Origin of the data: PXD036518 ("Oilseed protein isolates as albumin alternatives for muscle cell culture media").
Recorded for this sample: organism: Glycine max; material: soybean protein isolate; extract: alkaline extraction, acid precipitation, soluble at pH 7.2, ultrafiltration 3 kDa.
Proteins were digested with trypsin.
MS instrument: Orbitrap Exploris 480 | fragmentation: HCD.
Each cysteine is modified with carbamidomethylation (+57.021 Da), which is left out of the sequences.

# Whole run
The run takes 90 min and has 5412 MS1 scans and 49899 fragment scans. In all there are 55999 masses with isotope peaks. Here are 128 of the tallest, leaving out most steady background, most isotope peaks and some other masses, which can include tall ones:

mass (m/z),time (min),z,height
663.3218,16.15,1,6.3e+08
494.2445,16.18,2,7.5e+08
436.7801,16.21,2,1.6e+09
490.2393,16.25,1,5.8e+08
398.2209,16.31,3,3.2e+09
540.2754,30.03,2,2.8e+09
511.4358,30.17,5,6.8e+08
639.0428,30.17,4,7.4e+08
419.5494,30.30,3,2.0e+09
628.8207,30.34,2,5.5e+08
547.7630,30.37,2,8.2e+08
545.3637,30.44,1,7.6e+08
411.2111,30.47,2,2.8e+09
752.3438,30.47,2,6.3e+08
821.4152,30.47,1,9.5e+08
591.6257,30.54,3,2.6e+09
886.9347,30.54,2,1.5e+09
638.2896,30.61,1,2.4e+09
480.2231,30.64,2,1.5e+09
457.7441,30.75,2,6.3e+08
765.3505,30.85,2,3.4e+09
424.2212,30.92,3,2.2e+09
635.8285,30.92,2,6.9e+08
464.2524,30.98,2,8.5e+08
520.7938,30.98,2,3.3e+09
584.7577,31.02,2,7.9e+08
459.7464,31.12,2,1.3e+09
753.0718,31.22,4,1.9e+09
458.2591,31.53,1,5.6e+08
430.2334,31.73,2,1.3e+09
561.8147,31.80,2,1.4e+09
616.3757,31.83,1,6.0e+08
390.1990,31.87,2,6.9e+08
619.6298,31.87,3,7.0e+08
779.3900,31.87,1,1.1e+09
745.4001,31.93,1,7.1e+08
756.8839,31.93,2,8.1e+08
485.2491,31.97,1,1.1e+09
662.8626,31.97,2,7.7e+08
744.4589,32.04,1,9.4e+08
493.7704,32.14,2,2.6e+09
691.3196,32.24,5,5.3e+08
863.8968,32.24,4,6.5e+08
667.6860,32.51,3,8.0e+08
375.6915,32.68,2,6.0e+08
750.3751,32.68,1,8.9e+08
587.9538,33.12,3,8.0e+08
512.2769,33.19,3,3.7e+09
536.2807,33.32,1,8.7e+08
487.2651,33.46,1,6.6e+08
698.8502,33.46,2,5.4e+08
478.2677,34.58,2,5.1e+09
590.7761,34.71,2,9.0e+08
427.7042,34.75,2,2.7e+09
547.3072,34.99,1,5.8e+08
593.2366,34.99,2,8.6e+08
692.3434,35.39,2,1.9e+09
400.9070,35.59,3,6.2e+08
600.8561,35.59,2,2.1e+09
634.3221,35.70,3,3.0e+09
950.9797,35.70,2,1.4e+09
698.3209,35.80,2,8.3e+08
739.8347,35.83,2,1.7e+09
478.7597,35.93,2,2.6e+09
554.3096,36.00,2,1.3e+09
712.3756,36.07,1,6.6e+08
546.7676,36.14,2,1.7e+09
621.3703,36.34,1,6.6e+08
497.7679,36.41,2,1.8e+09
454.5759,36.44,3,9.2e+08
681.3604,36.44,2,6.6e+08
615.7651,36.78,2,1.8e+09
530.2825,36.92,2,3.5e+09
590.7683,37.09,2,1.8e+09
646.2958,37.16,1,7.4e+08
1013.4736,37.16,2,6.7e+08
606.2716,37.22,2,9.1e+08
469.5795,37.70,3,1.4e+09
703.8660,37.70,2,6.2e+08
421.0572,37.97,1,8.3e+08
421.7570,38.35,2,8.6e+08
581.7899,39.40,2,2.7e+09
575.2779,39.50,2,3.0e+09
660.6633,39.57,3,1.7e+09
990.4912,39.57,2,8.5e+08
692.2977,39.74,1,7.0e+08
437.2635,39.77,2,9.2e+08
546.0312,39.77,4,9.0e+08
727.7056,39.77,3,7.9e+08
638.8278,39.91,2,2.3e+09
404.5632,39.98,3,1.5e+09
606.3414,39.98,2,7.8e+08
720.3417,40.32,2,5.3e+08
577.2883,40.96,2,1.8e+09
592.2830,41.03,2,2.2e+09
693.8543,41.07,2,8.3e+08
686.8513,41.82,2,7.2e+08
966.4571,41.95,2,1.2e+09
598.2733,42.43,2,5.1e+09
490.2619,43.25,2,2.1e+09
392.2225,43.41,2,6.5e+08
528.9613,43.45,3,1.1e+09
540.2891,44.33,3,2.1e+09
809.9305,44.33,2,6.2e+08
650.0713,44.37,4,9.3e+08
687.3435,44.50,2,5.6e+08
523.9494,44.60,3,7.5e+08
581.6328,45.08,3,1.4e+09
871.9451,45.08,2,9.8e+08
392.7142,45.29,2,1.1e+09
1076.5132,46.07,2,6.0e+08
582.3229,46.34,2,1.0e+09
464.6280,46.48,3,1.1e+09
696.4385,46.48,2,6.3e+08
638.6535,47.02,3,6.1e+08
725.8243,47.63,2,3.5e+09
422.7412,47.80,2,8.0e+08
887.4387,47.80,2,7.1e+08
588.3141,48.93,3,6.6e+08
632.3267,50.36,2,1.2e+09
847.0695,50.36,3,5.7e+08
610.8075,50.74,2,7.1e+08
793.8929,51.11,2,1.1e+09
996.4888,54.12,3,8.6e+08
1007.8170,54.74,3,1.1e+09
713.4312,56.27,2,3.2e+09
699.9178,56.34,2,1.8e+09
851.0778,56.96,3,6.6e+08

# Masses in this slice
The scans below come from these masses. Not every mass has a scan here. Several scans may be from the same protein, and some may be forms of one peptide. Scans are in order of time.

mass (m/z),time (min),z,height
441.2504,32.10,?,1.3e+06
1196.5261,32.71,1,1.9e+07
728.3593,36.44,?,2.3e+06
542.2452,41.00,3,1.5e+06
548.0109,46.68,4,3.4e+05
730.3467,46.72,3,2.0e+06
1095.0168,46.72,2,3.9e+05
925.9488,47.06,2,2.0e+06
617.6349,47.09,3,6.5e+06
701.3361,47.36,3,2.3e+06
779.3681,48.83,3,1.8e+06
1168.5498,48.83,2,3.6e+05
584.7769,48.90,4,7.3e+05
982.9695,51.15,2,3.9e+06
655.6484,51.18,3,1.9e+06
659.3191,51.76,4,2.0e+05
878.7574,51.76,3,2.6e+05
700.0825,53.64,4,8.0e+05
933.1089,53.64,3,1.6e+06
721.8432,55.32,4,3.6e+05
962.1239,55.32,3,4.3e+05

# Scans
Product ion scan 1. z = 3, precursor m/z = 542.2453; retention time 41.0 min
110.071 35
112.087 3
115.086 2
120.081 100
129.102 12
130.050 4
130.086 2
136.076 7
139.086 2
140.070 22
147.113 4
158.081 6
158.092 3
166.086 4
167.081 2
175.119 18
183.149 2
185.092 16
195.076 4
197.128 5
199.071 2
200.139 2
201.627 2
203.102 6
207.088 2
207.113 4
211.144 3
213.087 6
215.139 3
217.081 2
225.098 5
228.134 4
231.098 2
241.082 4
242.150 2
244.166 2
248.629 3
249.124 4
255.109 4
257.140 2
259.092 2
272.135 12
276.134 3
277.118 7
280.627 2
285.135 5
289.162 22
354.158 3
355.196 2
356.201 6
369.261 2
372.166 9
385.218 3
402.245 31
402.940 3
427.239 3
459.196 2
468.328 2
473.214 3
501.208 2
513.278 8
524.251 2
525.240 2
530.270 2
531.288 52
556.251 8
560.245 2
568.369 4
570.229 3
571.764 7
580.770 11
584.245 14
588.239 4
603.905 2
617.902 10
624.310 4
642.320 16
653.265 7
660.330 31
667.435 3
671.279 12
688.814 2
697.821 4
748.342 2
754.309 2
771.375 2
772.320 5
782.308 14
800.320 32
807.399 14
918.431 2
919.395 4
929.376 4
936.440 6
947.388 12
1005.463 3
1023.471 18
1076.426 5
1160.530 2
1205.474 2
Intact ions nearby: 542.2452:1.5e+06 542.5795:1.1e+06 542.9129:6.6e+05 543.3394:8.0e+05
Call: ETSFHSEFEEINR (confident)
Source protein: Beta-conglycinin beta subunit 2 (CG-4, F7J077)
Ions assigned: 120.081 immonium F; 531.288 y4; 110.071 immonium H; 800.320 b7-H2O; 402.245 y3; 660.330 y5; 289.162 y2; 175.119 y1; 1023.471 y8; 642.320 y5-H2O; 584.245 b5-H2O; 807.399 y6; 671.279 b6-H2O; 272.135 y2-NH3; 947.388 b8-H2O; 580.770 y9^2; 372.166 internal-SFH; 513.278 y4-H2O; 571.764 y9-H2O^2; 277.118 internal-EF; 203.102 a2; 213.087 b2-H2O; 936.440 y7; 225.098 internal-HS; 1076.426 b9-H2O; 285.135 internal-FH; 697.821 y11^2; 249.124 internal-EF-CO; 228.134 internal-IN; 241.082 internal-EE-H2O; 112.087 immonium R-NH3; 354.158 internal-SFH-H2O; 1005.463 y8-H2O; 385.218 y3-NH3; 158.092 y1-NH3; 473.214 internal-TSFH; 200.139 internal-IN-CO; 501.208 internal-FHSE; 207.088 internal-HS-H2O; 259.092 internal-EE; 688.814 y11-H2O^2; 1205.474 b10-H2O; 217.081 internal-SE; 1160.530 y9; 199.071 internal-SE-H2O; 201.627 y3^2; 231.098 b2; 257.140 y4-H2O^2; 918.431 y7-H2O; 748.342 y12^2; 459.196 internal-SFHS

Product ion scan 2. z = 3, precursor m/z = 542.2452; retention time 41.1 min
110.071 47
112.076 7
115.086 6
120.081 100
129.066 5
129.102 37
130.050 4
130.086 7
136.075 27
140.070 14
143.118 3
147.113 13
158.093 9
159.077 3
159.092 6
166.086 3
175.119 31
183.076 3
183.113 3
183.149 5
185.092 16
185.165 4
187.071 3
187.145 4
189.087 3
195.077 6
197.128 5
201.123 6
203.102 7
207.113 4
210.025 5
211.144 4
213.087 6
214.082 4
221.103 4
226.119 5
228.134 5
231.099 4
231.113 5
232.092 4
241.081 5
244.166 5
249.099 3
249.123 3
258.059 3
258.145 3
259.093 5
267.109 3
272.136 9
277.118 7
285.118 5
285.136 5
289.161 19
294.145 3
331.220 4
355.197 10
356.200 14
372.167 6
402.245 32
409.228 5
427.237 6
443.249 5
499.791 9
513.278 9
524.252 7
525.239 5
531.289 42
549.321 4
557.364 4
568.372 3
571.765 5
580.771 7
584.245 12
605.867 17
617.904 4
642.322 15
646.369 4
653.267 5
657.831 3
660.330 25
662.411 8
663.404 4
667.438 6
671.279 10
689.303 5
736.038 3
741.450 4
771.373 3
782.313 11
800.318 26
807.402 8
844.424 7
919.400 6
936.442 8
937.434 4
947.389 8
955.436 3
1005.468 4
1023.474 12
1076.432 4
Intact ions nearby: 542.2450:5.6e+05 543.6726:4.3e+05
The same precursor as scan 1 and at about the same time. Shared peaks include scan 1's y2, y3, y4, y5, y6, y7, y8 and y9^2.
Call: ETSFHSEFEEINR (confident)
Source protein: Beta-conglycinin beta subunit 2 (CG-4, F7J077)
Ions assigned: 120.081 immonium F; 110.071 immonium H; 531.289 y4; 402.245 y3; 175.119 y1; 800.318 b7-H2O; 660.330 y5; 289.161 y2; 642.322 y5-H2O; 584.245 b5-H2O; 1023.474 y8; 671.279 b6-H2O; 158.093 y1-NH3; 513.278 y4-H2O; 272.136 y2-NH3; 936.442 y7; 947.389 b8-H2O; 807.402 y6; 277.118 internal-EF; 580.771 y9^2; 203.102 a2; 213.087 b2-H2O; 372.167 internal-SFH; 241.081 internal-EE-H2O; 228.134 internal-IN; 285.136 internal-FH; 571.765 y9-H2O^2; 259.093 internal-EE; 1005.468 y8-H2O; 231.099 b2; 1076.432 b9-H2O; 249.123 internal-EF-CO; 189.087 internal-TS

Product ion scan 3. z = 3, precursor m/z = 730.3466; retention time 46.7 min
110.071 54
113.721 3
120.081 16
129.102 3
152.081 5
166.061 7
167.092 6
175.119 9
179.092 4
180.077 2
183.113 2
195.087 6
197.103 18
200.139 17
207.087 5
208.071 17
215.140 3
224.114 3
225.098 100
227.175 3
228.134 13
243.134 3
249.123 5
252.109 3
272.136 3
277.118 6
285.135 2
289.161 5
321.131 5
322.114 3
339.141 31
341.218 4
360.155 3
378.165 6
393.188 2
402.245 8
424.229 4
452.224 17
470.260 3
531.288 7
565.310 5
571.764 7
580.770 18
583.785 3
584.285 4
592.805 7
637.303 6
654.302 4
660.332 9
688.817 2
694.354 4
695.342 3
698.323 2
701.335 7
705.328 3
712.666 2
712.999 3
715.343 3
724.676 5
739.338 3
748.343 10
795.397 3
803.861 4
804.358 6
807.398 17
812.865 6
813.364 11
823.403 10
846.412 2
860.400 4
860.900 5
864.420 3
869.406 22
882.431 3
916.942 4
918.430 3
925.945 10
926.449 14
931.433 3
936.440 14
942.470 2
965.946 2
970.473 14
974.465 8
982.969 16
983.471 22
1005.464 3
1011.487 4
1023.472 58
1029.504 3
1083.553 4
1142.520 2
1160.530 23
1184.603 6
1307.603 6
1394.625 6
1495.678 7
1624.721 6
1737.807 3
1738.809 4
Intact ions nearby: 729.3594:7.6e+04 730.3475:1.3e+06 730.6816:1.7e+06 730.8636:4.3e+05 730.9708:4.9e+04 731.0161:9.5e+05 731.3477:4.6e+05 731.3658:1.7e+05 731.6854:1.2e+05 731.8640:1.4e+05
Relative to scan 1, this peptide measures about 564.30 Da heavier. The peaks in common include scan 1's y4, y5, y6, y7, y8, y9, y9^2 and y12^2. Moved by the same mass: scan 1's b2 to 795.397 (b7 here).
Call: SHNILETSFHSEFEEINR (confident)
Source protein: Beta-conglycinin beta subunit 2 (CG-4, F7J077)
Ions assigned: 225.098 b2; 1023.472 y8; 110.071 immonium H; 339.141 b3; 1160.530 y9; 983.471 y16^2 13C; 869.406 y14^2; 197.103 a2; 580.770 y9^2; 200.139 internal-NI-CO; 452.224 b4; 807.398 y6; 120.081 immonium F; 982.969 y16^2; 936.440 y7; 926.449 y15^2 13C; 228.134 internal-NI; 813.364 y13^2 13C; 748.343 y12^2; 925.945 y15^2; 660.332 y5; 175.119 y1; 974.465 y16-NH3^2; 402.245 y3; 531.288 y4; 701.335 y17^3; 1495.678 y12; 571.764 y9-H2O^2; 1307.603 y10; 804.358 y13-NH3^2; 812.865 y13^2; 1624.721 y13; 277.118 internal-EF; 1394.625 y11; 565.310 b5; 860.900 y14-NH3^2; 289.161 y2; 249.123 internal-EF-CO; 724.676 parent-NH3^3; 321.131 b3-H2O; 207.087 b2-H2O; 803.861 y13-H2O^2; 654.302 y10^2; 1738.809 y14 13C; 694.354 b6; 424.229 a4; 860.400 y14-H2O^2; 1011.487 b9-H2O; 341.218 internal-NIL; 916.942 y15-H2O^2; 584.285 b10^2 13C; 252.109 internal-HN; 224.114 internal-HN-CO; 795.397 b7; 1029.504 b9; 583.785 b10^2; 864.420 b8-H2O; 470.260 internal-NILE; 243.134 internal-LE; 215.140 internal-LE-CO; 1005.464 y8-H2O; 272.136 y2-NH3; 882.431 b8; 918.430 y7-H2O; 227.175 internal-IL; 739.338 y12-H2O^2; 322.114 b3-NH3; 1737.807 y14; 688.817 y11-H2O^2; 285.135 internal-FH; 1142.520 y9-H2O

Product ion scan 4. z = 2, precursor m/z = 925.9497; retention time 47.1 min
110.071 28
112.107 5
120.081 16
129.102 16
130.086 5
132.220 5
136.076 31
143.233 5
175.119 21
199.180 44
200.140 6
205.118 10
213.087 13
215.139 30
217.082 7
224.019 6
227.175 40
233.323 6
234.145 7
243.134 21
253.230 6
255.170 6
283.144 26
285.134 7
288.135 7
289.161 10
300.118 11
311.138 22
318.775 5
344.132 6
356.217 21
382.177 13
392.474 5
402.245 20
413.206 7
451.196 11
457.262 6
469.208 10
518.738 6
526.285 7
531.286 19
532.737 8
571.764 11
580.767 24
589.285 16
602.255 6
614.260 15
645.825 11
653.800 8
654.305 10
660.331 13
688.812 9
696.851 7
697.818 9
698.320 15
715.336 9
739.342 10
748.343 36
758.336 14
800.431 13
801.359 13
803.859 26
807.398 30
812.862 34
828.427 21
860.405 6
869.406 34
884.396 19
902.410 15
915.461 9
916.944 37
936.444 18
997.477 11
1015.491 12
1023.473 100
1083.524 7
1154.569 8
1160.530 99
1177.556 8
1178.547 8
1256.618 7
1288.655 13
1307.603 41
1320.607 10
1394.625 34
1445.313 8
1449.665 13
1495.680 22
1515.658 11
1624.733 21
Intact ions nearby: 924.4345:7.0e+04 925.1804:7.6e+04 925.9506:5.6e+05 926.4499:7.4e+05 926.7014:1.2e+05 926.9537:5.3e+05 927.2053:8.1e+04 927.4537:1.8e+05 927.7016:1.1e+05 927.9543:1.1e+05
Against scan 1, this peptide measures about 226.17 Da heavier. Recurring here: scan 1's y5, y6, y7, y8, y9, y9^2, y11^2 and y12^2. Moved by the same mass: scan 1's b2 to 457.262 (b4 here).
Call: ILETSFHSEFEEINR (confident)
Source protein: Beta-conglycinin beta subunit 2 (CG-4, F7J077)
Ions assigned: 1023.473 y8; 1160.530 y9; 199.180 a2; 1307.603 y10; 227.175 b2; 916.944 parent-H2O^2; 748.343 y12^2; 812.862 y13^2; 1394.625 y11; 869.406 y14^2; 215.139 internal-LE-CO; 807.398 y6; 110.071 immonium H; 803.859 y13-H2O^2; 580.767 y9^2; 1495.680 y12; 243.134 internal-LE; 1624.733 y13; 175.119 y1; 828.427 b7; 356.217 b3; 402.245 y3; 531.286 y4; 936.444 y7; 120.081 immonium F; 1449.665 b12; 660.331 y5; 800.431 a7; 571.764 y9-H2O^2; 739.342 y12-H2O^2; 1320.607 b11; 289.161 y2; 654.305 y10^2; 915.461 b8; 697.818 y11^2; 688.812 y11-H2O^2; 285.134 internal-FH; 217.082 internal-SE; 526.285 b5-H2O; 860.405 y14-H2O^2; 457.262 b4

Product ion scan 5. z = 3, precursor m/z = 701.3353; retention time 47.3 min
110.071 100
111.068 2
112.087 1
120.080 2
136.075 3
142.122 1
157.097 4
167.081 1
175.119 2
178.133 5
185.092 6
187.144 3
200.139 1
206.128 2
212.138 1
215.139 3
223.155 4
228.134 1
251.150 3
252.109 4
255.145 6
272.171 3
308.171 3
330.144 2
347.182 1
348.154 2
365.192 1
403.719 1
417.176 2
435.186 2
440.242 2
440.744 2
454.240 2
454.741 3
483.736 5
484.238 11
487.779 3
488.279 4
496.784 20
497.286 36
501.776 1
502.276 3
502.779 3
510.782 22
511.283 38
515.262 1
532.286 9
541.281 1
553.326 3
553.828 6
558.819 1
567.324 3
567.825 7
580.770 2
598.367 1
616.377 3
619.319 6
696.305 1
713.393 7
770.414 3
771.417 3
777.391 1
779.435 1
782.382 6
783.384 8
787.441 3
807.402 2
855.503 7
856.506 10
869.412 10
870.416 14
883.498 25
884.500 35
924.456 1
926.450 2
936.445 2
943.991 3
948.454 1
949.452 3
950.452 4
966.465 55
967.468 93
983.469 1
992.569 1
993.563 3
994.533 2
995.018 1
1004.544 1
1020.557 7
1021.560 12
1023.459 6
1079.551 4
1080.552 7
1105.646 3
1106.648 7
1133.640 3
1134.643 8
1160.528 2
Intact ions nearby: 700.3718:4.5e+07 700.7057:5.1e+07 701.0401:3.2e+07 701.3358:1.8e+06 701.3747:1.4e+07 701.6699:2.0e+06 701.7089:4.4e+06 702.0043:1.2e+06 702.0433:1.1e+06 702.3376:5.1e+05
Relative to scan 3, this peptide measures about 87.03 Da lighter. Recurring here: scan 3's y1, y6, y7, y8, y9, y9^2 and y14^2. Shifted by that mass: that scan's b3 to 252.109 (b2 here), b4 to 365.192 (b3 here).
Call: HNILETSFHSEFEEINR (tentative)
Source protein: Beta-conglycinin beta subunit 2 (CG-4, F7J077), if the peptide is right
Ions assigned: 110.071 immonium H; 869.412 y14^2; 1023.459 y8; 252.109 b2; 175.119 y1; 936.445 y7; 807.402 y6; 1160.528 y9; 580.770 y9^2; 120.080 immonium F; 924.456 b8-H2O; 365.192 b3; 112.087 immonium R-NH3; 347.182 b3-H2O; 777.391 b7-H2O

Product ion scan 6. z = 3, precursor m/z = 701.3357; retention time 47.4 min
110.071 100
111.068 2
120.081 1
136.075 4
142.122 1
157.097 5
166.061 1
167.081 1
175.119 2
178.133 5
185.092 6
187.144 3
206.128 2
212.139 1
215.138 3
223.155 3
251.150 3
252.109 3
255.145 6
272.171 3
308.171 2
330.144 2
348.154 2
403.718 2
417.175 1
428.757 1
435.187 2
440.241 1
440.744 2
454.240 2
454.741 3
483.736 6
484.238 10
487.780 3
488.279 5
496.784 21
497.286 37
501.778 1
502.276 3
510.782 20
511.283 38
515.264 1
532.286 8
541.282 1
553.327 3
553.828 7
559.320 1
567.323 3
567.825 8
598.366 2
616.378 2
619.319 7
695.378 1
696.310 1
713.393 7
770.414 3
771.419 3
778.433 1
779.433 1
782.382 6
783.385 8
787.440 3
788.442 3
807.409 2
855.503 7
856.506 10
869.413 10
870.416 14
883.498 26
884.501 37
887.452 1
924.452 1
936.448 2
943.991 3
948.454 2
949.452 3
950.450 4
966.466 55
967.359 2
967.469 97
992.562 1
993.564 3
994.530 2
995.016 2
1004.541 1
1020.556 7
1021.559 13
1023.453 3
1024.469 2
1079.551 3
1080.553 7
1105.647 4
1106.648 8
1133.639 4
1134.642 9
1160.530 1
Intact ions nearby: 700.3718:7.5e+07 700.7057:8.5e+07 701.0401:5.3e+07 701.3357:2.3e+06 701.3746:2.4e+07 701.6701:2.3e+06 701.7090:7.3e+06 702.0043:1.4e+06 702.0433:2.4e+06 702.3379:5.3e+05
Call: none found

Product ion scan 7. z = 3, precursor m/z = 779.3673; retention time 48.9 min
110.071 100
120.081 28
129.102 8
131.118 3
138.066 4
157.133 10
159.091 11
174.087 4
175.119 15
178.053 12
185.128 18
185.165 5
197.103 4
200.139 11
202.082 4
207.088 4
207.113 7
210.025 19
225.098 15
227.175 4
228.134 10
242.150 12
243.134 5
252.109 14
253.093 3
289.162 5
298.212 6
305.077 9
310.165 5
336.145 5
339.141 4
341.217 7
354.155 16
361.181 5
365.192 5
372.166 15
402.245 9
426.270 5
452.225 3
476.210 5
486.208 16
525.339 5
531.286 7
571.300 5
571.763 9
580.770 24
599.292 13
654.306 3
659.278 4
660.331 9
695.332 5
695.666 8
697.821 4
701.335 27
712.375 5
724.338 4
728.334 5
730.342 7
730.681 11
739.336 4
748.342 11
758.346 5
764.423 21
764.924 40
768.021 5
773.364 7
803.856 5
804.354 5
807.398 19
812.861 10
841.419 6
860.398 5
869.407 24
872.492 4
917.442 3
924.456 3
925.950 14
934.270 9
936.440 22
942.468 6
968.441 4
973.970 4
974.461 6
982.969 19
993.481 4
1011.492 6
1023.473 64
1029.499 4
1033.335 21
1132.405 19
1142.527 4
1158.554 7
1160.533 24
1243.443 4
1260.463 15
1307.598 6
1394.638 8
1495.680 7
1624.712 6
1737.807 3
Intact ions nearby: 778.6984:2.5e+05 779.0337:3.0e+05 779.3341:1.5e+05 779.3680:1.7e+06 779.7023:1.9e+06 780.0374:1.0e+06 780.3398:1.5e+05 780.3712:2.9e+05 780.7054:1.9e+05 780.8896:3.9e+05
Against scan 3, this peptide measures about 147.06 Da heavier. Recurring here: scan 3's y12^2, y13, y13^2, y14, y14^2, y15^2, y16^2 and y17^3. Shifted by that mass: scan 3's b2 to 372.166 (b3 here), b3 to 486.208 (b4 here), b4 to 599.292 (b5 here), b5 to 712.375 (b6 here), b6 to 841.419 (b7 here).
Call: FSHNILETSFHSEFEEINR (confident)
Source protein: Beta-conglycinin beta subunit 2 (CG-4, F7J077)
Ions assigned: 110.071 immonium H; 1023.473 y8; 120.081 immonium F; 701.335 y17^3; 1160.533 y9; 869.407 y14^2; 580.770 y9^2; 936.440 y7; 982.969 y16^2; 807.398 y6; 486.208 b4; 354.155 b3-H2O; 175.119 y1; 225.098 internal-SH; 372.166 b3; 252.109 internal-HN; 925.950 y15^2; 599.292 b5; 748.342 y12^2; 730.681 y18^3 13C; 200.139 internal-NI-CO; 812.861 y13^2; 228.134 internal-NI; 660.331 y5; 571.763 y9-H2O^2; 402.245 y3; 1394.638 y11; 207.113 a2; 773.364 parent-H2O^3; 1495.680 y12; 531.286 y4; 341.217 internal-NIL; 1158.554 b10-H2O; 730.342 y18^3; 974.461 y16-NH3^2; 942.468 b8; 1307.598 y10; 1011.492 b9-H2O; 1624.712 y13; 841.419 b7; 804.354 y13-NH3^2; 243.134 internal-LE; 712.375 b6; 860.398 y14-H2O^2; 803.856 y13-H2O^2; 289.162 y2; 365.192 internal-HNI; 571.300 a5; 339.141 internal-SHN; 697.821 y11^2; 197.103 internal-SH-CO; 1142.527 y9-H2O; 973.970 y16-H2O^2; 207.088 internal-SH-H2O; 1029.499 b9; 227.175 internal-IL; 739.336 y12-H2O^2; 917.442 y15-NH3^2; 452.225 internal-SHNI; 1737.807 y14; 654.306 y10^2; 924.456 b8-H2O

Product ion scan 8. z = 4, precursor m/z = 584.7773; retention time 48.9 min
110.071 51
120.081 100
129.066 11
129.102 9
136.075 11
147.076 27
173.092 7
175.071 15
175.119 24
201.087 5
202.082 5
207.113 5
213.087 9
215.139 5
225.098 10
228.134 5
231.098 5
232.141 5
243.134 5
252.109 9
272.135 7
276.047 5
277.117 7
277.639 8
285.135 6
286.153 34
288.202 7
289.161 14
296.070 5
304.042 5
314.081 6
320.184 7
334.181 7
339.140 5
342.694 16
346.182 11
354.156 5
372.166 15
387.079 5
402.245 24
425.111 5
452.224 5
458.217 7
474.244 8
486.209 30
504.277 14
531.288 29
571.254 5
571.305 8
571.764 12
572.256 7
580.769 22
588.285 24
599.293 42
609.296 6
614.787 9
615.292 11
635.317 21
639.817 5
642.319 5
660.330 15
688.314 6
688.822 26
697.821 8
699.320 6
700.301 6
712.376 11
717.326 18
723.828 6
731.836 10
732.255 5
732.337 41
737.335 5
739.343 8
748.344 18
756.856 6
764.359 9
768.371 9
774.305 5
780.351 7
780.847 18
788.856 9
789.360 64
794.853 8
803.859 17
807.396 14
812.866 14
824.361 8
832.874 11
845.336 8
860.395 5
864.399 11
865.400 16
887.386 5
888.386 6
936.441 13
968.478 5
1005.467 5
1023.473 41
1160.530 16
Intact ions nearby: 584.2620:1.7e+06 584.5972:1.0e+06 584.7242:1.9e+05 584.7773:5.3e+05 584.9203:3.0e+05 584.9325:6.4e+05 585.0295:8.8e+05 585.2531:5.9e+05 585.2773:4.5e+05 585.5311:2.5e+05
The same neutral mass as scan 7, in a different charge state and at about the same time. Recurring here: scan 7's y6, y7, y8, y9, y9^2, y11^2, y12^2 and y13^2.
Call: FSHNILETSFHSEFEEINR (confident)
Source protein: Beta-conglycinin beta subunit 2 (CG-4, F7J077)
Ions assigned: 120.081 immonium F; 110.071 immonium H; 599.293 b5; 1023.473 y8; 486.209 b4; 531.288 y4; 402.245 y3; 175.119 y1; 580.769 y9^2; 748.344 y12^2; 803.859 y13-H2O^2; 1160.530 y9; 372.166 b3; 660.330 y5; 807.396 y6; 812.866 y13^2; 289.161 y2; 936.441 y7; 571.764 y9-H2O^2; 712.376 b6; 225.098 internal-SH; 252.109 internal-HN; 213.087 internal-ET-H2O; 697.821 y11^2; 739.343 y12-H2O^2; 277.117 internal-EF; 458.217 a4; 272.135 y2-NH3; 572.256 y9-NH3^2; 285.135 internal-FH; 1005.467 y8-H2O; 642.319 y5-H2O; 860.395 y14-H2O^2; 215.139 internal-LE-CO; 452.224 internal-SHNI; 354.156 b3-H2O; 339.140 internal-SHN; 231.098 internal-ET; 207.113 a2; 228.134 internal-NI; 243.134 internal-LE

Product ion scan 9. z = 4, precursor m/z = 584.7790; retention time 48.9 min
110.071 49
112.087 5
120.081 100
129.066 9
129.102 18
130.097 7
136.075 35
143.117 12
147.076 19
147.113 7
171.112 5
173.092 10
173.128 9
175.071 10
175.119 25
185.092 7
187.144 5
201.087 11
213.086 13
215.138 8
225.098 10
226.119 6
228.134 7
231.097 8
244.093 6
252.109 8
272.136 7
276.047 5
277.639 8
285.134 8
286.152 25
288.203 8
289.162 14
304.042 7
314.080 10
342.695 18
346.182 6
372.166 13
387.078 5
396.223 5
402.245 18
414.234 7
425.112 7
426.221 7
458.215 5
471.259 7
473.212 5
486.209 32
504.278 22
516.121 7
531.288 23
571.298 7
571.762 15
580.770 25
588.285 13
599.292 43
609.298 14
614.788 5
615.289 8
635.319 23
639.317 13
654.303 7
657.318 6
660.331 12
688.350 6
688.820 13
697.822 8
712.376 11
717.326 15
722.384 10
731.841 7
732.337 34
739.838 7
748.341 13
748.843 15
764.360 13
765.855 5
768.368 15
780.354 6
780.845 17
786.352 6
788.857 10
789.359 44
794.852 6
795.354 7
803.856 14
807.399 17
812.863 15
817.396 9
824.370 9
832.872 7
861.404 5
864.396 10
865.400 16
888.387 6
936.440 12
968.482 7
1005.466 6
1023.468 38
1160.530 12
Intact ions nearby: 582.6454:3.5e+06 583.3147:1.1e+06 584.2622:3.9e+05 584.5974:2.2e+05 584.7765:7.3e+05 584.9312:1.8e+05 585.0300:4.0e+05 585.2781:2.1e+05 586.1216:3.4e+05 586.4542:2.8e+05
The same precursor as scan 8 and at about the same time. Shared peaks include scan 8's y6, y7, y8, y9, y9^2, y11^2, y12^2 and y13^2.
Call: FSHNILETSFHSEFEEINR (confident)
Source protein: Beta-conglycinin beta subunit 2 (CG-4, F7J077)
Ions assigned: 120.081 immonium F; 110.071 immonium H; 599.292 b5; 1023.468 y8; 486.209 b4; 580.770 y9^2; 175.119 y1; 531.288 y4; 402.245 y3; 807.399 y6; 748.843 y12^2 13C; 571.762 y9-H2O^2; 812.863 y13^2; 289.162 y2; 803.856 y13-H2O^2; 688.820 y11-H2O^2; 213.086 internal-ET-H2O; 748.341 y12^2; 372.166 b3; 1160.530 y9; 660.331 y5; 936.440 y7; 712.376 b6; 225.098 internal-SH; 697.822 y11^2; 231.097 internal-ET; 252.109 internal-HN; 285.134 internal-FH; 272.136 y2-NH3; 571.298 a5; 654.303 y10^2; 228.134 internal-NI; 1005.466 y8-H2O; 657.318 b11^2; 458.215 a4; 112.087 immonium R-NH3; 473.212 internal-TSFH

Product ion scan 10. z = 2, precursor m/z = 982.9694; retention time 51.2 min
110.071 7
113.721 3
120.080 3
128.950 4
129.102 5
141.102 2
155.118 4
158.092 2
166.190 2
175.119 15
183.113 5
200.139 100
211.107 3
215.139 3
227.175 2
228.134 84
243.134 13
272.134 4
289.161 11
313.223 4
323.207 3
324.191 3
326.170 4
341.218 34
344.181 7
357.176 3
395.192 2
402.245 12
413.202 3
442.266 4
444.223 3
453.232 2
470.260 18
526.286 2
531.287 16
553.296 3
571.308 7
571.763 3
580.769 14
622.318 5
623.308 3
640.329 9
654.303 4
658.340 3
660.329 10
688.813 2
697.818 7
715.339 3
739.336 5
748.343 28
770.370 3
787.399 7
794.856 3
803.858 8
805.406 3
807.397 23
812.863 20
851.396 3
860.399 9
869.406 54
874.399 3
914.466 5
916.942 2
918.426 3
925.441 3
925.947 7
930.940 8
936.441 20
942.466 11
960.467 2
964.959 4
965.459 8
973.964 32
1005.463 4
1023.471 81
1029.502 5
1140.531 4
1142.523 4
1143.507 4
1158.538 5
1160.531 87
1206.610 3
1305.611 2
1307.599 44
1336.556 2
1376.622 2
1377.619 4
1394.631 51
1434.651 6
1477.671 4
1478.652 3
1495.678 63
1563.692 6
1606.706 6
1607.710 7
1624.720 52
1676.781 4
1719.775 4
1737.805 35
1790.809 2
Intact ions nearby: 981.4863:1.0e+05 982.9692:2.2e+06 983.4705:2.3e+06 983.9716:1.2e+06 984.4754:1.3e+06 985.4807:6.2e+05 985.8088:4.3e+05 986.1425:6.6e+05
Relative to scan 4, the neutral mass is about 114.04 Da heavier. The peaks in common include scan 4's y10^2, y11, y11^2, y12, y12^2, y13, y13^2 and y14^2. Moved by the same mass: that scan's b2 to 341.218 (b3 here), b3 to 470.260 (b4 here), b4 to 571.308 (b5 here), b7 to 942.466 (b8 here), b8 to 1029.502 (b9 here).
Call: NILETSFHSEFEEINR (confident)
Source protein: Beta-conglycinin beta subunit 2 (CG-4, F7J077)
Ions assigned: 200.139 a2; 1160.531 y9; 228.134 b2; 1023.471 y8; 1495.678 y12; 869.406 y14^2; 1624.720 y13; 1394.631 y11; 1307.599 y10; 1737.805 y14; 341.218 b3; 973.964 parent-H2O^2; 748.343 y12^2; 807.397 y6; 936.441 y7; 812.863 y13^2; 470.260 b4; 531.287 y4; 175.119 y1; 580.769 y9^2; 243.134 internal-LE; 402.245 y3; 289.161 y2; 942.466 b8; 660.329 y5; 860.399 y14-H2O^2; 640.329 b6-H2O; 803.858 y13-H2O^2; 925.947 y15^2; 1607.710 y13-H2O 13C; 344.181 internal-LET; 697.818 y11^2; 571.308 b5; 110.071 immonium H; 787.399 b7-H2O; 1606.706 y13-H2O; 1434.651 b12; 1563.692 b13; 1029.502 b9; 1158.538 b10; 739.336 y12-H2O^2; 914.466 a8; 1676.781 b14; 313.223 a3; 272.134 y2-NH3; 442.266 a4; 654.303 y10^2; 1477.671 y12-H2O; 1143.507 y9-NH3; 1005.463 y8-H2O; 1142.523 y9-H2O; 1140.531 b10-H2O; 326.170 internal-LET-H2O; 120.080 immonium F; 323.207 b3-H2O; 553.296 b5-H2O; 918.426 y7-H2O; 658.340 b6; 571.763 y9-H2O^2; 357.176 internal-EIN; 925.441 b8-NH3; 211.107 b2-NH3; 324.191 b3-NH3; 215.139 internal-LE-CO; 1478.652 y12-NH3; 805.406 b7; 1305.611 b11; 1790.809 b15; 916.942 y15-H2O^2; 1376.622 y11-H2O; 453.232 b4-NH3; 158.092 y1-NH3; 227.175 internal-IL; 688.813 y11-H2O^2

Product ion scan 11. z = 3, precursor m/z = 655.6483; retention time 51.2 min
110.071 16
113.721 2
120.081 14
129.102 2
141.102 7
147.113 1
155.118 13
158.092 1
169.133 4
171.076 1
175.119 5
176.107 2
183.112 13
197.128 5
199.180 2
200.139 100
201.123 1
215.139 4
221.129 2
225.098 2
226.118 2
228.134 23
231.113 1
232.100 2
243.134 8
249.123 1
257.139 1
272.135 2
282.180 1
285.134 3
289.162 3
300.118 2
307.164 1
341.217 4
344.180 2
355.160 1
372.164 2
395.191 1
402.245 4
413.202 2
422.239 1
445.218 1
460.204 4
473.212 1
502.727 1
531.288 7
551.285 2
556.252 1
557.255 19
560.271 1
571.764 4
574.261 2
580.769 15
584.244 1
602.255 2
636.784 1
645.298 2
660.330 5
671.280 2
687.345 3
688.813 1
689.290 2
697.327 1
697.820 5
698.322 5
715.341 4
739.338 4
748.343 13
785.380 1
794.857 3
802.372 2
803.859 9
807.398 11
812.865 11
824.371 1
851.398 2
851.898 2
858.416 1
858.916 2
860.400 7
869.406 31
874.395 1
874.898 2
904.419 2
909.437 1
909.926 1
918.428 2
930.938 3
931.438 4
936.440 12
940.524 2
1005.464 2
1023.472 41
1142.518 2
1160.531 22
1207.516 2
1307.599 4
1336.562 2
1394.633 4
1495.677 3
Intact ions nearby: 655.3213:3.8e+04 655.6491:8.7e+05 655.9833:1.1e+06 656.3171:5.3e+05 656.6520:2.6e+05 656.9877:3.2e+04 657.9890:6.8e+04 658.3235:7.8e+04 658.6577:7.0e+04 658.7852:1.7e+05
The same neutral mass as scan 10, in a different charge state and at about the same time. Recurring here: scan 10's y9^2, y10, y11, y11^2, y12, y12^2, y13^2 and y14^2.
Call: NILETSFHSEFEEINR (confident)
Source protein: Beta-conglycinin beta subunit 2 (CG-4, F7J077)
Ions assigned: 200.139 a2; 1023.472 y8; 869.406 y14^2; 228.134 b2; 1160.531 y9; 110.071 immonium H; 580.769 y9^2; 120.081 immonium F; 748.343 y12^2; 936.440 y7; 812.865 y13^2; 807.398 y6; 803.859 y13-H2O^2; 243.134 internal-LE; 860.400 y14-H2O^2; 531.288 y4; 175.119 y1; 698.322 y11^2 13C; 660.330 y5; 697.820 y11^2; 341.217 b3; 402.245 y3; 215.139 internal-LE-CO; 739.338 y12-H2O^2; 1307.599 y10; 1394.633 y11; 571.764 y9-H2O^2; 289.162 y2; 1495.677 y12; 285.134 internal-FH; 1005.464 y8-H2O; 225.098 internal-HS; 344.180 internal-LET; 1142.518 y9-H2O; 372.164 internal-SFH; 645.298 y10-H2O^2; 272.135 y2-NH3; 918.428 y7-H2O; 473.212 internal-TSFH; 158.092 y1-NH3; 257.139 y4-H2O^2; 688.813 y11-H2O^2

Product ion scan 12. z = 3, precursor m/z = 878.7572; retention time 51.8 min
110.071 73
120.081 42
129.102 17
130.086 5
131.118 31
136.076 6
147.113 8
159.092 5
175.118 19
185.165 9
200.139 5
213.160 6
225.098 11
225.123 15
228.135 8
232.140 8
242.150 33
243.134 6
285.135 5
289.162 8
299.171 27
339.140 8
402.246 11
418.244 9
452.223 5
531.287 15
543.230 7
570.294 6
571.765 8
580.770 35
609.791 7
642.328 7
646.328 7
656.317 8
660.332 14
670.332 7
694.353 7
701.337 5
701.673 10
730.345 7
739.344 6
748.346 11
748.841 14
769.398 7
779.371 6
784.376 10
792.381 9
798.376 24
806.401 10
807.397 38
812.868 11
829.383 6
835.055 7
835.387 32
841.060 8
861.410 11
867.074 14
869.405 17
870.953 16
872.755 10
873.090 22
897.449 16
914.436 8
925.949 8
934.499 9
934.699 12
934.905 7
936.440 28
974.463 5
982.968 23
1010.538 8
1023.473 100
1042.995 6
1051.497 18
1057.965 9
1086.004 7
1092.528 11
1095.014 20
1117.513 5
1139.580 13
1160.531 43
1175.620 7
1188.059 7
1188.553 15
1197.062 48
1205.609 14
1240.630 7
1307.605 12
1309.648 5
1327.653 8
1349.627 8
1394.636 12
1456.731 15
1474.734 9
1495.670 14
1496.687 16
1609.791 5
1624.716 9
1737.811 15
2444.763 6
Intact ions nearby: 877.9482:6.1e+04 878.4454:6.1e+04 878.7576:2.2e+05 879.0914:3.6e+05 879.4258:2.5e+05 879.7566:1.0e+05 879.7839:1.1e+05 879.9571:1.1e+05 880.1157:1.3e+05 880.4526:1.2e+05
Compared with scan 9, the neutral mass is about 298.16 Da heavier. Recurring here: that scan's y5, y6, y7, y8, y9, y9^2, y12^2 and y13^2. Shifted by that mass, divided by the ion's charge: scan 9's b3 to 670.332 (b6 here), b4 to 784.376 (b7 here), b5 to 897.449 (b8 here), b6 to 1010.538 (b9 here), b11^2 to 806.401 (b14^2 here).
Call: LQGFSHNILETSFHSEFEEINR (confident)
Source protein: Beta-conglycinin beta subunit 2 (CG-4, F7J077)
Ions assigned: 1023.473 y8; 110.071 immonium H; 1197.062 y20^2; 1160.531 y9; 120.081 immonium F; 807.397 y6; 580.770 y9^2; 242.150 b2; 936.440 y7; 299.171 b3; 798.376 y20^3; 982.968 y16^2; 873.090 parent-NH3^3; 1095.014 y18^2; 175.118 y1; 1051.497 y17^2; 869.405 y14^2; 897.449 b8; 1737.811 y14; 1456.731 b13-H2O; 531.287 y4; 225.123 b2-NH3; 1188.553 y20-NH3^2; 748.841 y12^2 13C; 1495.670 y12; 660.332 y5; 1139.580 b10; 1394.636 y11; 1307.605 y10; 812.868 y13^2; 225.098 internal-SH; 402.246 y3; 748.346 y12^2; 872.755 parent-H2O^3; 784.376 b7; 806.401 b14^2; 1624.716 y13; 1474.734 b13; 925.949 y15^2; 228.135 internal-NI; 841.060 y21^3; 914.436 b16^2; 339.140 internal-SHN; 289.162 y2; 571.765 y9-H2O^2; 1010.538 b9; 1327.653 b12; 1188.059 y20-H2O^2; 642.328 y5-H2O; 670.332 b6; 1240.630 b11; 1086.004 y18-H2O^2; 739.344 y12-H2O^2; 243.134 internal-LE; 779.371 y19^3; 1042.995 y17-NH3^2; 570.294 b10^2; 200.139 internal-NI-CO; 452.223 internal-SHNI; 285.135 internal-FH; 974.463 y16-NH3^2; 1309.648 b12-H2O

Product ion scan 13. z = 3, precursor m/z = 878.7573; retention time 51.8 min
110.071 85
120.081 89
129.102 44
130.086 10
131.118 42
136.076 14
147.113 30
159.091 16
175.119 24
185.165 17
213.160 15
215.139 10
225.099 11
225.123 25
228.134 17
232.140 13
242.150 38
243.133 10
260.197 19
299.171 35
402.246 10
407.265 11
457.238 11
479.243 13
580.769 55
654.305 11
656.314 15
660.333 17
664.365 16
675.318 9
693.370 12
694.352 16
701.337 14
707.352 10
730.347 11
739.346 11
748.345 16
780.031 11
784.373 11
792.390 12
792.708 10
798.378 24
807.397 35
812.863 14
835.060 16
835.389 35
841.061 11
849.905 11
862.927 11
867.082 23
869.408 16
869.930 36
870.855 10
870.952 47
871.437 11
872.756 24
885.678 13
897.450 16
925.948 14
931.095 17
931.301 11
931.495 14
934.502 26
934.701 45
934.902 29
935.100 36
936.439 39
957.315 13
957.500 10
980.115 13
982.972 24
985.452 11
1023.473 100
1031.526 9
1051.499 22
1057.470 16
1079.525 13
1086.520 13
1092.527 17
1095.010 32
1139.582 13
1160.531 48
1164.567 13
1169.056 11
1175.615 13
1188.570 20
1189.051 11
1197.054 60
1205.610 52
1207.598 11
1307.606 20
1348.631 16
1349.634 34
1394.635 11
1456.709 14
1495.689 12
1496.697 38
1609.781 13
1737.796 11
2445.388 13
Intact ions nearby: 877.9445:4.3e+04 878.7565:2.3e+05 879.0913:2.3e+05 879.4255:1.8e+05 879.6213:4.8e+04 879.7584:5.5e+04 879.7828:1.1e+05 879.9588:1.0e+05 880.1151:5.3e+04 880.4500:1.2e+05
Same precursor as scan 12 and at about the same time. The peaks in common include scan 12's y14^2, y15^2, y16^2, y17^2, y18^2, y20^2, y20^3 and y21^3.
Call: LQGFSHNILETSFHSEFEEINR (confident)
Source protein: Beta-conglycinin beta subunit 2 (CG-4, F7J077)
Ions assigned: 1023.473 y8; 120.081 immonium F; 110.071 immonium H; 1197.054 y20^2; 580.769 y9^2; 1160.531 y9; 936.439 y7; 242.150 b2; 299.171 b3; 807.397 y6; 1095.010 y18^2; 225.123 b2-NH3; 175.119 y1; 982.972 y16^2; 798.378 y20^3; 872.756 parent-H2O^3; 1051.499 y17^2; 1307.606 y10; 228.134 internal-NI; 660.333 y5; 748.345 y12^2; 869.408 y14^2; 897.450 b8; 1456.709 b13-H2O; 925.948 y15^2; 812.863 y13^2; 1139.582 b10; 1495.689 y12; 1394.635 y11; 225.099 internal-SH; 849.905 b15^2; 654.305 y10^2; 784.373 b7; 1737.796 y14; 841.061 y21^3; 739.346 y12-H2O^2; 215.139 internal-LE-CO; 402.246 y3; 243.133 internal-LE

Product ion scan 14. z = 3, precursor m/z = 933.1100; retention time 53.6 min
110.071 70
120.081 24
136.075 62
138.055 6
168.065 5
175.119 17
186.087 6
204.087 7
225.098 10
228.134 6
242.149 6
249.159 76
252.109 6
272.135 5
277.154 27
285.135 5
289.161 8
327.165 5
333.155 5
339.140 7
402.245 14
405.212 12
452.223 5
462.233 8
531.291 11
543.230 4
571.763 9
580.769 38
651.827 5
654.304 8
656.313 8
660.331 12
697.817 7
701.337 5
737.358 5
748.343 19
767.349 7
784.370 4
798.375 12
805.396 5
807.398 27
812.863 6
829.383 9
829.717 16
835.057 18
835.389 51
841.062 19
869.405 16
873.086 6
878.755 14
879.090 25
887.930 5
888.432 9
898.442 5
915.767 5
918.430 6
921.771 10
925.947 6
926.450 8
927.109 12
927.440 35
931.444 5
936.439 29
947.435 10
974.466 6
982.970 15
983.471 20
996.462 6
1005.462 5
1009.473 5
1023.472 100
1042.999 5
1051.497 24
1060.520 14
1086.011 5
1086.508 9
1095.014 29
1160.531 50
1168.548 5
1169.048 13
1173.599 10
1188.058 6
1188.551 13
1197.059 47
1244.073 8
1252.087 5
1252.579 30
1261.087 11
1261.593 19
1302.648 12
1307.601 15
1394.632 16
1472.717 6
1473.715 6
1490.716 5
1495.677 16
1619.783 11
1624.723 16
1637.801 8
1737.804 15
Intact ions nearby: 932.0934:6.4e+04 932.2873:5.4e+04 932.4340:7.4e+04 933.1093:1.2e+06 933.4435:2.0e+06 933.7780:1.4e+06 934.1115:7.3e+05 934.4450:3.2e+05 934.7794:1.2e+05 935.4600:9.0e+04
Against scan 13, this peptide measures about 163.06 Da heavier. Shared peaks include scan 13's y14^2, y15^2, y16^2, y17^2, y18^2, y20^2, y20^3 and y21^3. Moved by the same mass: that scan's b2 to 405.212 (b3 here), b3 to 462.233 (b4 here), b7 to 947.435 (b8 here), b8 to 1060.520 (b9 here), b10 to 1302.648 (b11 here).
Call: YLQGFSHNILETSFHSEFEEINR (confident)
Source protein: Beta-conglycinin beta subunit 2 (CG-4, F7J077)
Ions assigned: 1023.472 y8; 249.159 a2; 110.071 immonium H; 136.075 immonium Y; 1160.531 y9; 1197.059 y20^2; 580.769 y9^2; 927.440 parent-NH3^3; 1252.579 y21-NH3^2; 936.439 y7; 1095.014 y18^2; 807.398 y6; 277.154 b2; 879.090 y22^3 13C; 120.081 immonium F; 1051.497 y17^2; 983.471 y16^2 13C; 748.343 y12^2; 841.062 y21^3; 1261.593 y21^2 13C; 175.119 y1; 869.405 y14^2; 1394.632 y11; 1624.723 y13; 1495.677 y12; 982.970 y16^2; 1737.804 y14; 1307.601 y10; 1060.520 b9; 402.245 y3; 878.755 y22^3; 1169.048 y19^2 13C; 1188.551 y20-NH3^2; 798.375 y20^3; 927.109 parent-H2O^3; 660.331 y5; 1302.648 b11; 405.212 b3; 1261.087 y21^2; 1619.783 b14-H2O; 531.291 y4; 947.435 b8; 225.098 internal-SH; 1173.599 b10; 1086.508 y18-NH3^2; 571.763 y9-H2O^2; 888.432 b15^2 13C; 289.161 y2; 1637.801 b14; 462.233 b4; 926.450 y15^2 13C; 654.304 y10^2; 697.817 y11^2; 339.140 internal-SHN; 242.149 internal-LQ; 1473.715 b13-H2O 13C; 812.863 y13^2; 186.087 internal-QG; 1188.058 y20-H2O^2; 252.109 internal-HN; 925.947 y15^2; 1472.717 b13-H2O; 228.134 internal-NI; 918.430 y7-H2O; 1086.011 y18-H2O^2; 651.827 b11^2; 887.930 b15^2; 1490.716 b13; 272.135 y2-NH3; 452.223 internal-SHNI; 285.135 internal-FH; 1168.548 y19^2; 1252.087 y21-H2O^2; 931.444 b16^2; 333.155 internal-QGF; 1005.462 y8-H2O; 737.358 b13-NH3^2

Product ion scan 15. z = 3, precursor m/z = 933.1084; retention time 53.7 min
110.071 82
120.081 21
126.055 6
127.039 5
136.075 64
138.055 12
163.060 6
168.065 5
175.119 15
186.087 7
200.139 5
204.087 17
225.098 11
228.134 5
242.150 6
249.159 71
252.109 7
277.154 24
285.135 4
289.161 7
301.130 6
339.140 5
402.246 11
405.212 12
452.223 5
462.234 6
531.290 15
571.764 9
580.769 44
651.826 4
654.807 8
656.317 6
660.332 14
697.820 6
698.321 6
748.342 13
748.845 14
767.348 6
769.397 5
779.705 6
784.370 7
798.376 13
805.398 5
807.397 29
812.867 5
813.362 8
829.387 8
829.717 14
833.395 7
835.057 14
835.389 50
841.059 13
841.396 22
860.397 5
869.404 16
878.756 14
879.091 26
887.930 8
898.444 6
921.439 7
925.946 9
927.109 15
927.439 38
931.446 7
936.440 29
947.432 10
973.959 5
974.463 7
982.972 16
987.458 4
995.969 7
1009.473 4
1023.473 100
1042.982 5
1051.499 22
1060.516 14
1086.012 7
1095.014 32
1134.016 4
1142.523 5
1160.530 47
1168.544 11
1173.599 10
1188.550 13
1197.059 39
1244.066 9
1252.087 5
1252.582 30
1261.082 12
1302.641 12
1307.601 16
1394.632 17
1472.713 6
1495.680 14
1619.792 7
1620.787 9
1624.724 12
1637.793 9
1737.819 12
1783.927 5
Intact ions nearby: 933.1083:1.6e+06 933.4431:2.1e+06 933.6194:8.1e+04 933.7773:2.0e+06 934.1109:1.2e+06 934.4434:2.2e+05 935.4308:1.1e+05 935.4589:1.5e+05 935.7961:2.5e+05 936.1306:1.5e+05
The same precursor as scan 14 and at about the same time. Recurring here: scan 14's y17^2, y18^2, y19^2, y20^2, y20^3, y21^2, y21^3 and y22^3.
Call: YLQGFSHNILETSFHSEFEEINR (confident)
Source protein: Beta-conglycinin beta subunit 2 (CG-4, F7J077)
Ions assigned: 1023.473 y8; 110.071 immonium H; 249.159 a2; 136.075 immonium Y; 1160.530 y9; 580.769 y9^2; 1197.059 y20^2; 927.439 parent-NH3^3; 1095.014 y18^2; 1252.582 y21-NH3^2; 936.440 y7; 807.397 y6; 879.091 y22^3 13C; 277.154 b2; 841.396 y21^3 13C; 1051.499 y17^2; 120.081 immonium F; 1394.632 y11; 869.404 y14^2; 982.972 y16^2; 1307.601 y10; 531.290 y4; 175.119 y1; 927.109 parent-H2O^3; 1060.516 b9; 748.845 y12^2 13C; 660.332 y5; 878.756 y22^3; 1495.680 y12; 798.376 y20^3; 1188.550 y20-NH3^2; 748.342 y12^2; 841.059 y21^3; 1737.819 y14; 1624.724 y13; 1261.082 y21^2; 1302.641 b11; 405.212 b3; 402.246 y3; 1168.544 y19^2; 225.098 internal-SH; 947.432 b8; 1173.599 b10; 1620.787 b14-H2O 13C; 571.764 y9-H2O^2; 925.946 y15^2; 1637.793 b14; 813.362 y13^2 13C; 887.930 b15^2; 186.087 internal-QG; 833.395 b7; 289.161 y2; 1086.012 y18-H2O^2; 931.446 b16^2; 1619.792 b14-H2O; 995.969 b17^2; 974.463 y16-NH3^2; 252.109 internal-HN; 698.321 y11^2 13C; 242.150 internal-LQ; 1472.713 b13-H2O; 462.234 b4; 697.820 y11^2; 1042.982 y17-NH3^2; 452.223 internal-SHNI; 228.134 internal-NI; 812.867 y13^2; 860.397 y14-H2O^2; 973.959 y16-H2O^2; 1142.523 y9-H2O; 339.140 internal-SHN; 1252.087 y21-H2O^2; 805.398 a7; 200.139 internal-NI-CO; 1134.016 b19^2; 987.458 b17-NH3^2; 651.826 b11^2; 285.135 internal-FH

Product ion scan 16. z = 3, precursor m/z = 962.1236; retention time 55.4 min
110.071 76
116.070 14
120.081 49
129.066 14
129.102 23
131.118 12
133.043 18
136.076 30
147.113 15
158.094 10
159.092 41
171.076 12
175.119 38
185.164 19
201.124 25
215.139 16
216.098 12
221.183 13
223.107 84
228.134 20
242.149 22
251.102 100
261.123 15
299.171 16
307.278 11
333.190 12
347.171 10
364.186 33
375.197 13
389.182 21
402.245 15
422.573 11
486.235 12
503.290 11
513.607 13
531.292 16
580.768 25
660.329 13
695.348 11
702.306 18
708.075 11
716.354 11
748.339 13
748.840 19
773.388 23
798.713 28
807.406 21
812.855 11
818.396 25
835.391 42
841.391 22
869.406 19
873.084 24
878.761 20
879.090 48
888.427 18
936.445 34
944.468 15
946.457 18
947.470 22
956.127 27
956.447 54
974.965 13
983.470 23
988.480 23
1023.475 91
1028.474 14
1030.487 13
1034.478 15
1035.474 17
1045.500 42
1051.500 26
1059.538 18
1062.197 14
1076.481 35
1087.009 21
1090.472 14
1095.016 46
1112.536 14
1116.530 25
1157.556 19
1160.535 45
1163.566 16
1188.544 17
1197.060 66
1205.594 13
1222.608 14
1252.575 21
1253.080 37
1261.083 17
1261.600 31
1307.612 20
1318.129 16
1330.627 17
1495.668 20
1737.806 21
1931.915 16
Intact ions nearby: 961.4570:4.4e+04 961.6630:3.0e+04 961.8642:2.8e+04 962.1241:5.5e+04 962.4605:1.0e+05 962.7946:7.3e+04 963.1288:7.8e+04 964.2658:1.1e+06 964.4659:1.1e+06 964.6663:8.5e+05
Against scan 14, this peptide measures about 87.04 Da heavier. Shared peaks include scan 14's y13^2, y14, y14^2, y17^2, y18^2, y20^2, y21^2 and y22^3. Moved by the same mass, divided by the ion's charge: scan 14's b2 to 364.186 (b3 here), b8 to 1034.478 (b9 here), b11^2 to 695.348 (b12^2 here), b16^2 to 974.965 (b17^2 here).
Call: SYLQGFSHNILETSFHSEFEEINR (confident)
Source protein: Beta-conglycinin beta subunit 2 (CG-4, F7J077)
Ions assigned: 251.102 b2; 1023.475 y8; 223.107 a2; 110.071 immonium H; 1197.060 y20^2; 956.447 parent-NH3^3; 120.081 immonium F; 879.090 y22^3 13C; 1095.016 y18^2; 1160.535 y9; 175.119 y1; 1253.080 y21-NH3^2 13C; 936.445 y7; 364.186 b3; 136.076 immonium Y; 956.127 parent-H2O^3; 1051.500 y17^2; 580.768 y9^2; 242.149 internal-LQ; 1737.806 y14; 1252.575 y21-NH3^2; 807.406 y6; 1307.612 y10; 1495.668 y12; 228.134 internal-NI; 878.761 y22^3; 869.406 y14^2; 748.840 y12^2 13C; 1035.474 b9 13C; 1188.544 y20-NH3^2; 1261.083 y21^2; 531.292 y4; 299.171 internal-LQG; 1931.915 b17-NH3; 1034.478 b9; 402.245 y3; 748.339 y12^2; 1030.487 b18-H2O^2; 660.329 y5; 974.965 b17^2; 812.855 y13^2; 695.348 b12^2; 158.094 y1-NH3

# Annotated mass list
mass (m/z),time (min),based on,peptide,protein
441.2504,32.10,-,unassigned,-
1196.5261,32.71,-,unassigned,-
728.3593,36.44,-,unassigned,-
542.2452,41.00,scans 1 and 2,ETSFHSEFEEINR,CG-4
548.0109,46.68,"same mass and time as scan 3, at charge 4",SHNILETSFHSEFEEINR,CG-4
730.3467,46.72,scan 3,SHNILETSFHSEFEEINR,CG-4
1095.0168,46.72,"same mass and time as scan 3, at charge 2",SHNILETSFHSEFEEINR,CG-4
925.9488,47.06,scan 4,ILETSFHSEFEEINR,CG-4
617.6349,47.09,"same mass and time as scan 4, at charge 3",ILETSFHSEFEEINR,CG-4
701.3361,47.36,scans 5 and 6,HNILETSFHSEFEEINR (uncertain),"CG-4, if the peptide is right"
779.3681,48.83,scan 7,FSHNILETSFHSEFEEINR,CG-4
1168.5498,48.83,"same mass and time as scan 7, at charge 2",FSHNILETSFHSEFEEINR,CG-4
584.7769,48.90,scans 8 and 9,FSHNILETSFHSEFEEINR,CG-4
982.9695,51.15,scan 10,NILETSFHSEFEEINR,CG-4
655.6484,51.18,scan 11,NILETSFHSEFEEINR,CG-4
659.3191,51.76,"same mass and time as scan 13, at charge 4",LQGFSHNILETSFHSEFEEINR,CG-4
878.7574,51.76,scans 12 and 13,LQGFSHNILETSFHSEFEEINR,CG-4
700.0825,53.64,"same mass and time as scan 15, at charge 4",YLQGFSHNILETSFHSEFEEINR,CG-4
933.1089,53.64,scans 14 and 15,YLQGFSHNILETSFHSEFEEINR,CG-4
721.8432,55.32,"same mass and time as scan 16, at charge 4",SYLQGFSHNILETSFHSEFEEINR,CG-4
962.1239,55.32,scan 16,SYLQGFSHNILETSFHSEFEEINR,CG-4

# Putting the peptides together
- Scans 1, 2, 3, 4, 7, 8, 9, 10, 11, 12, 13, 14, 15 and 16: 8 peptides of Beta-conglycinin beta subunit 2 (CG-4, F7J077). These scans cover residues 171-194 of its 439 residues. Scan 5 may belong here too.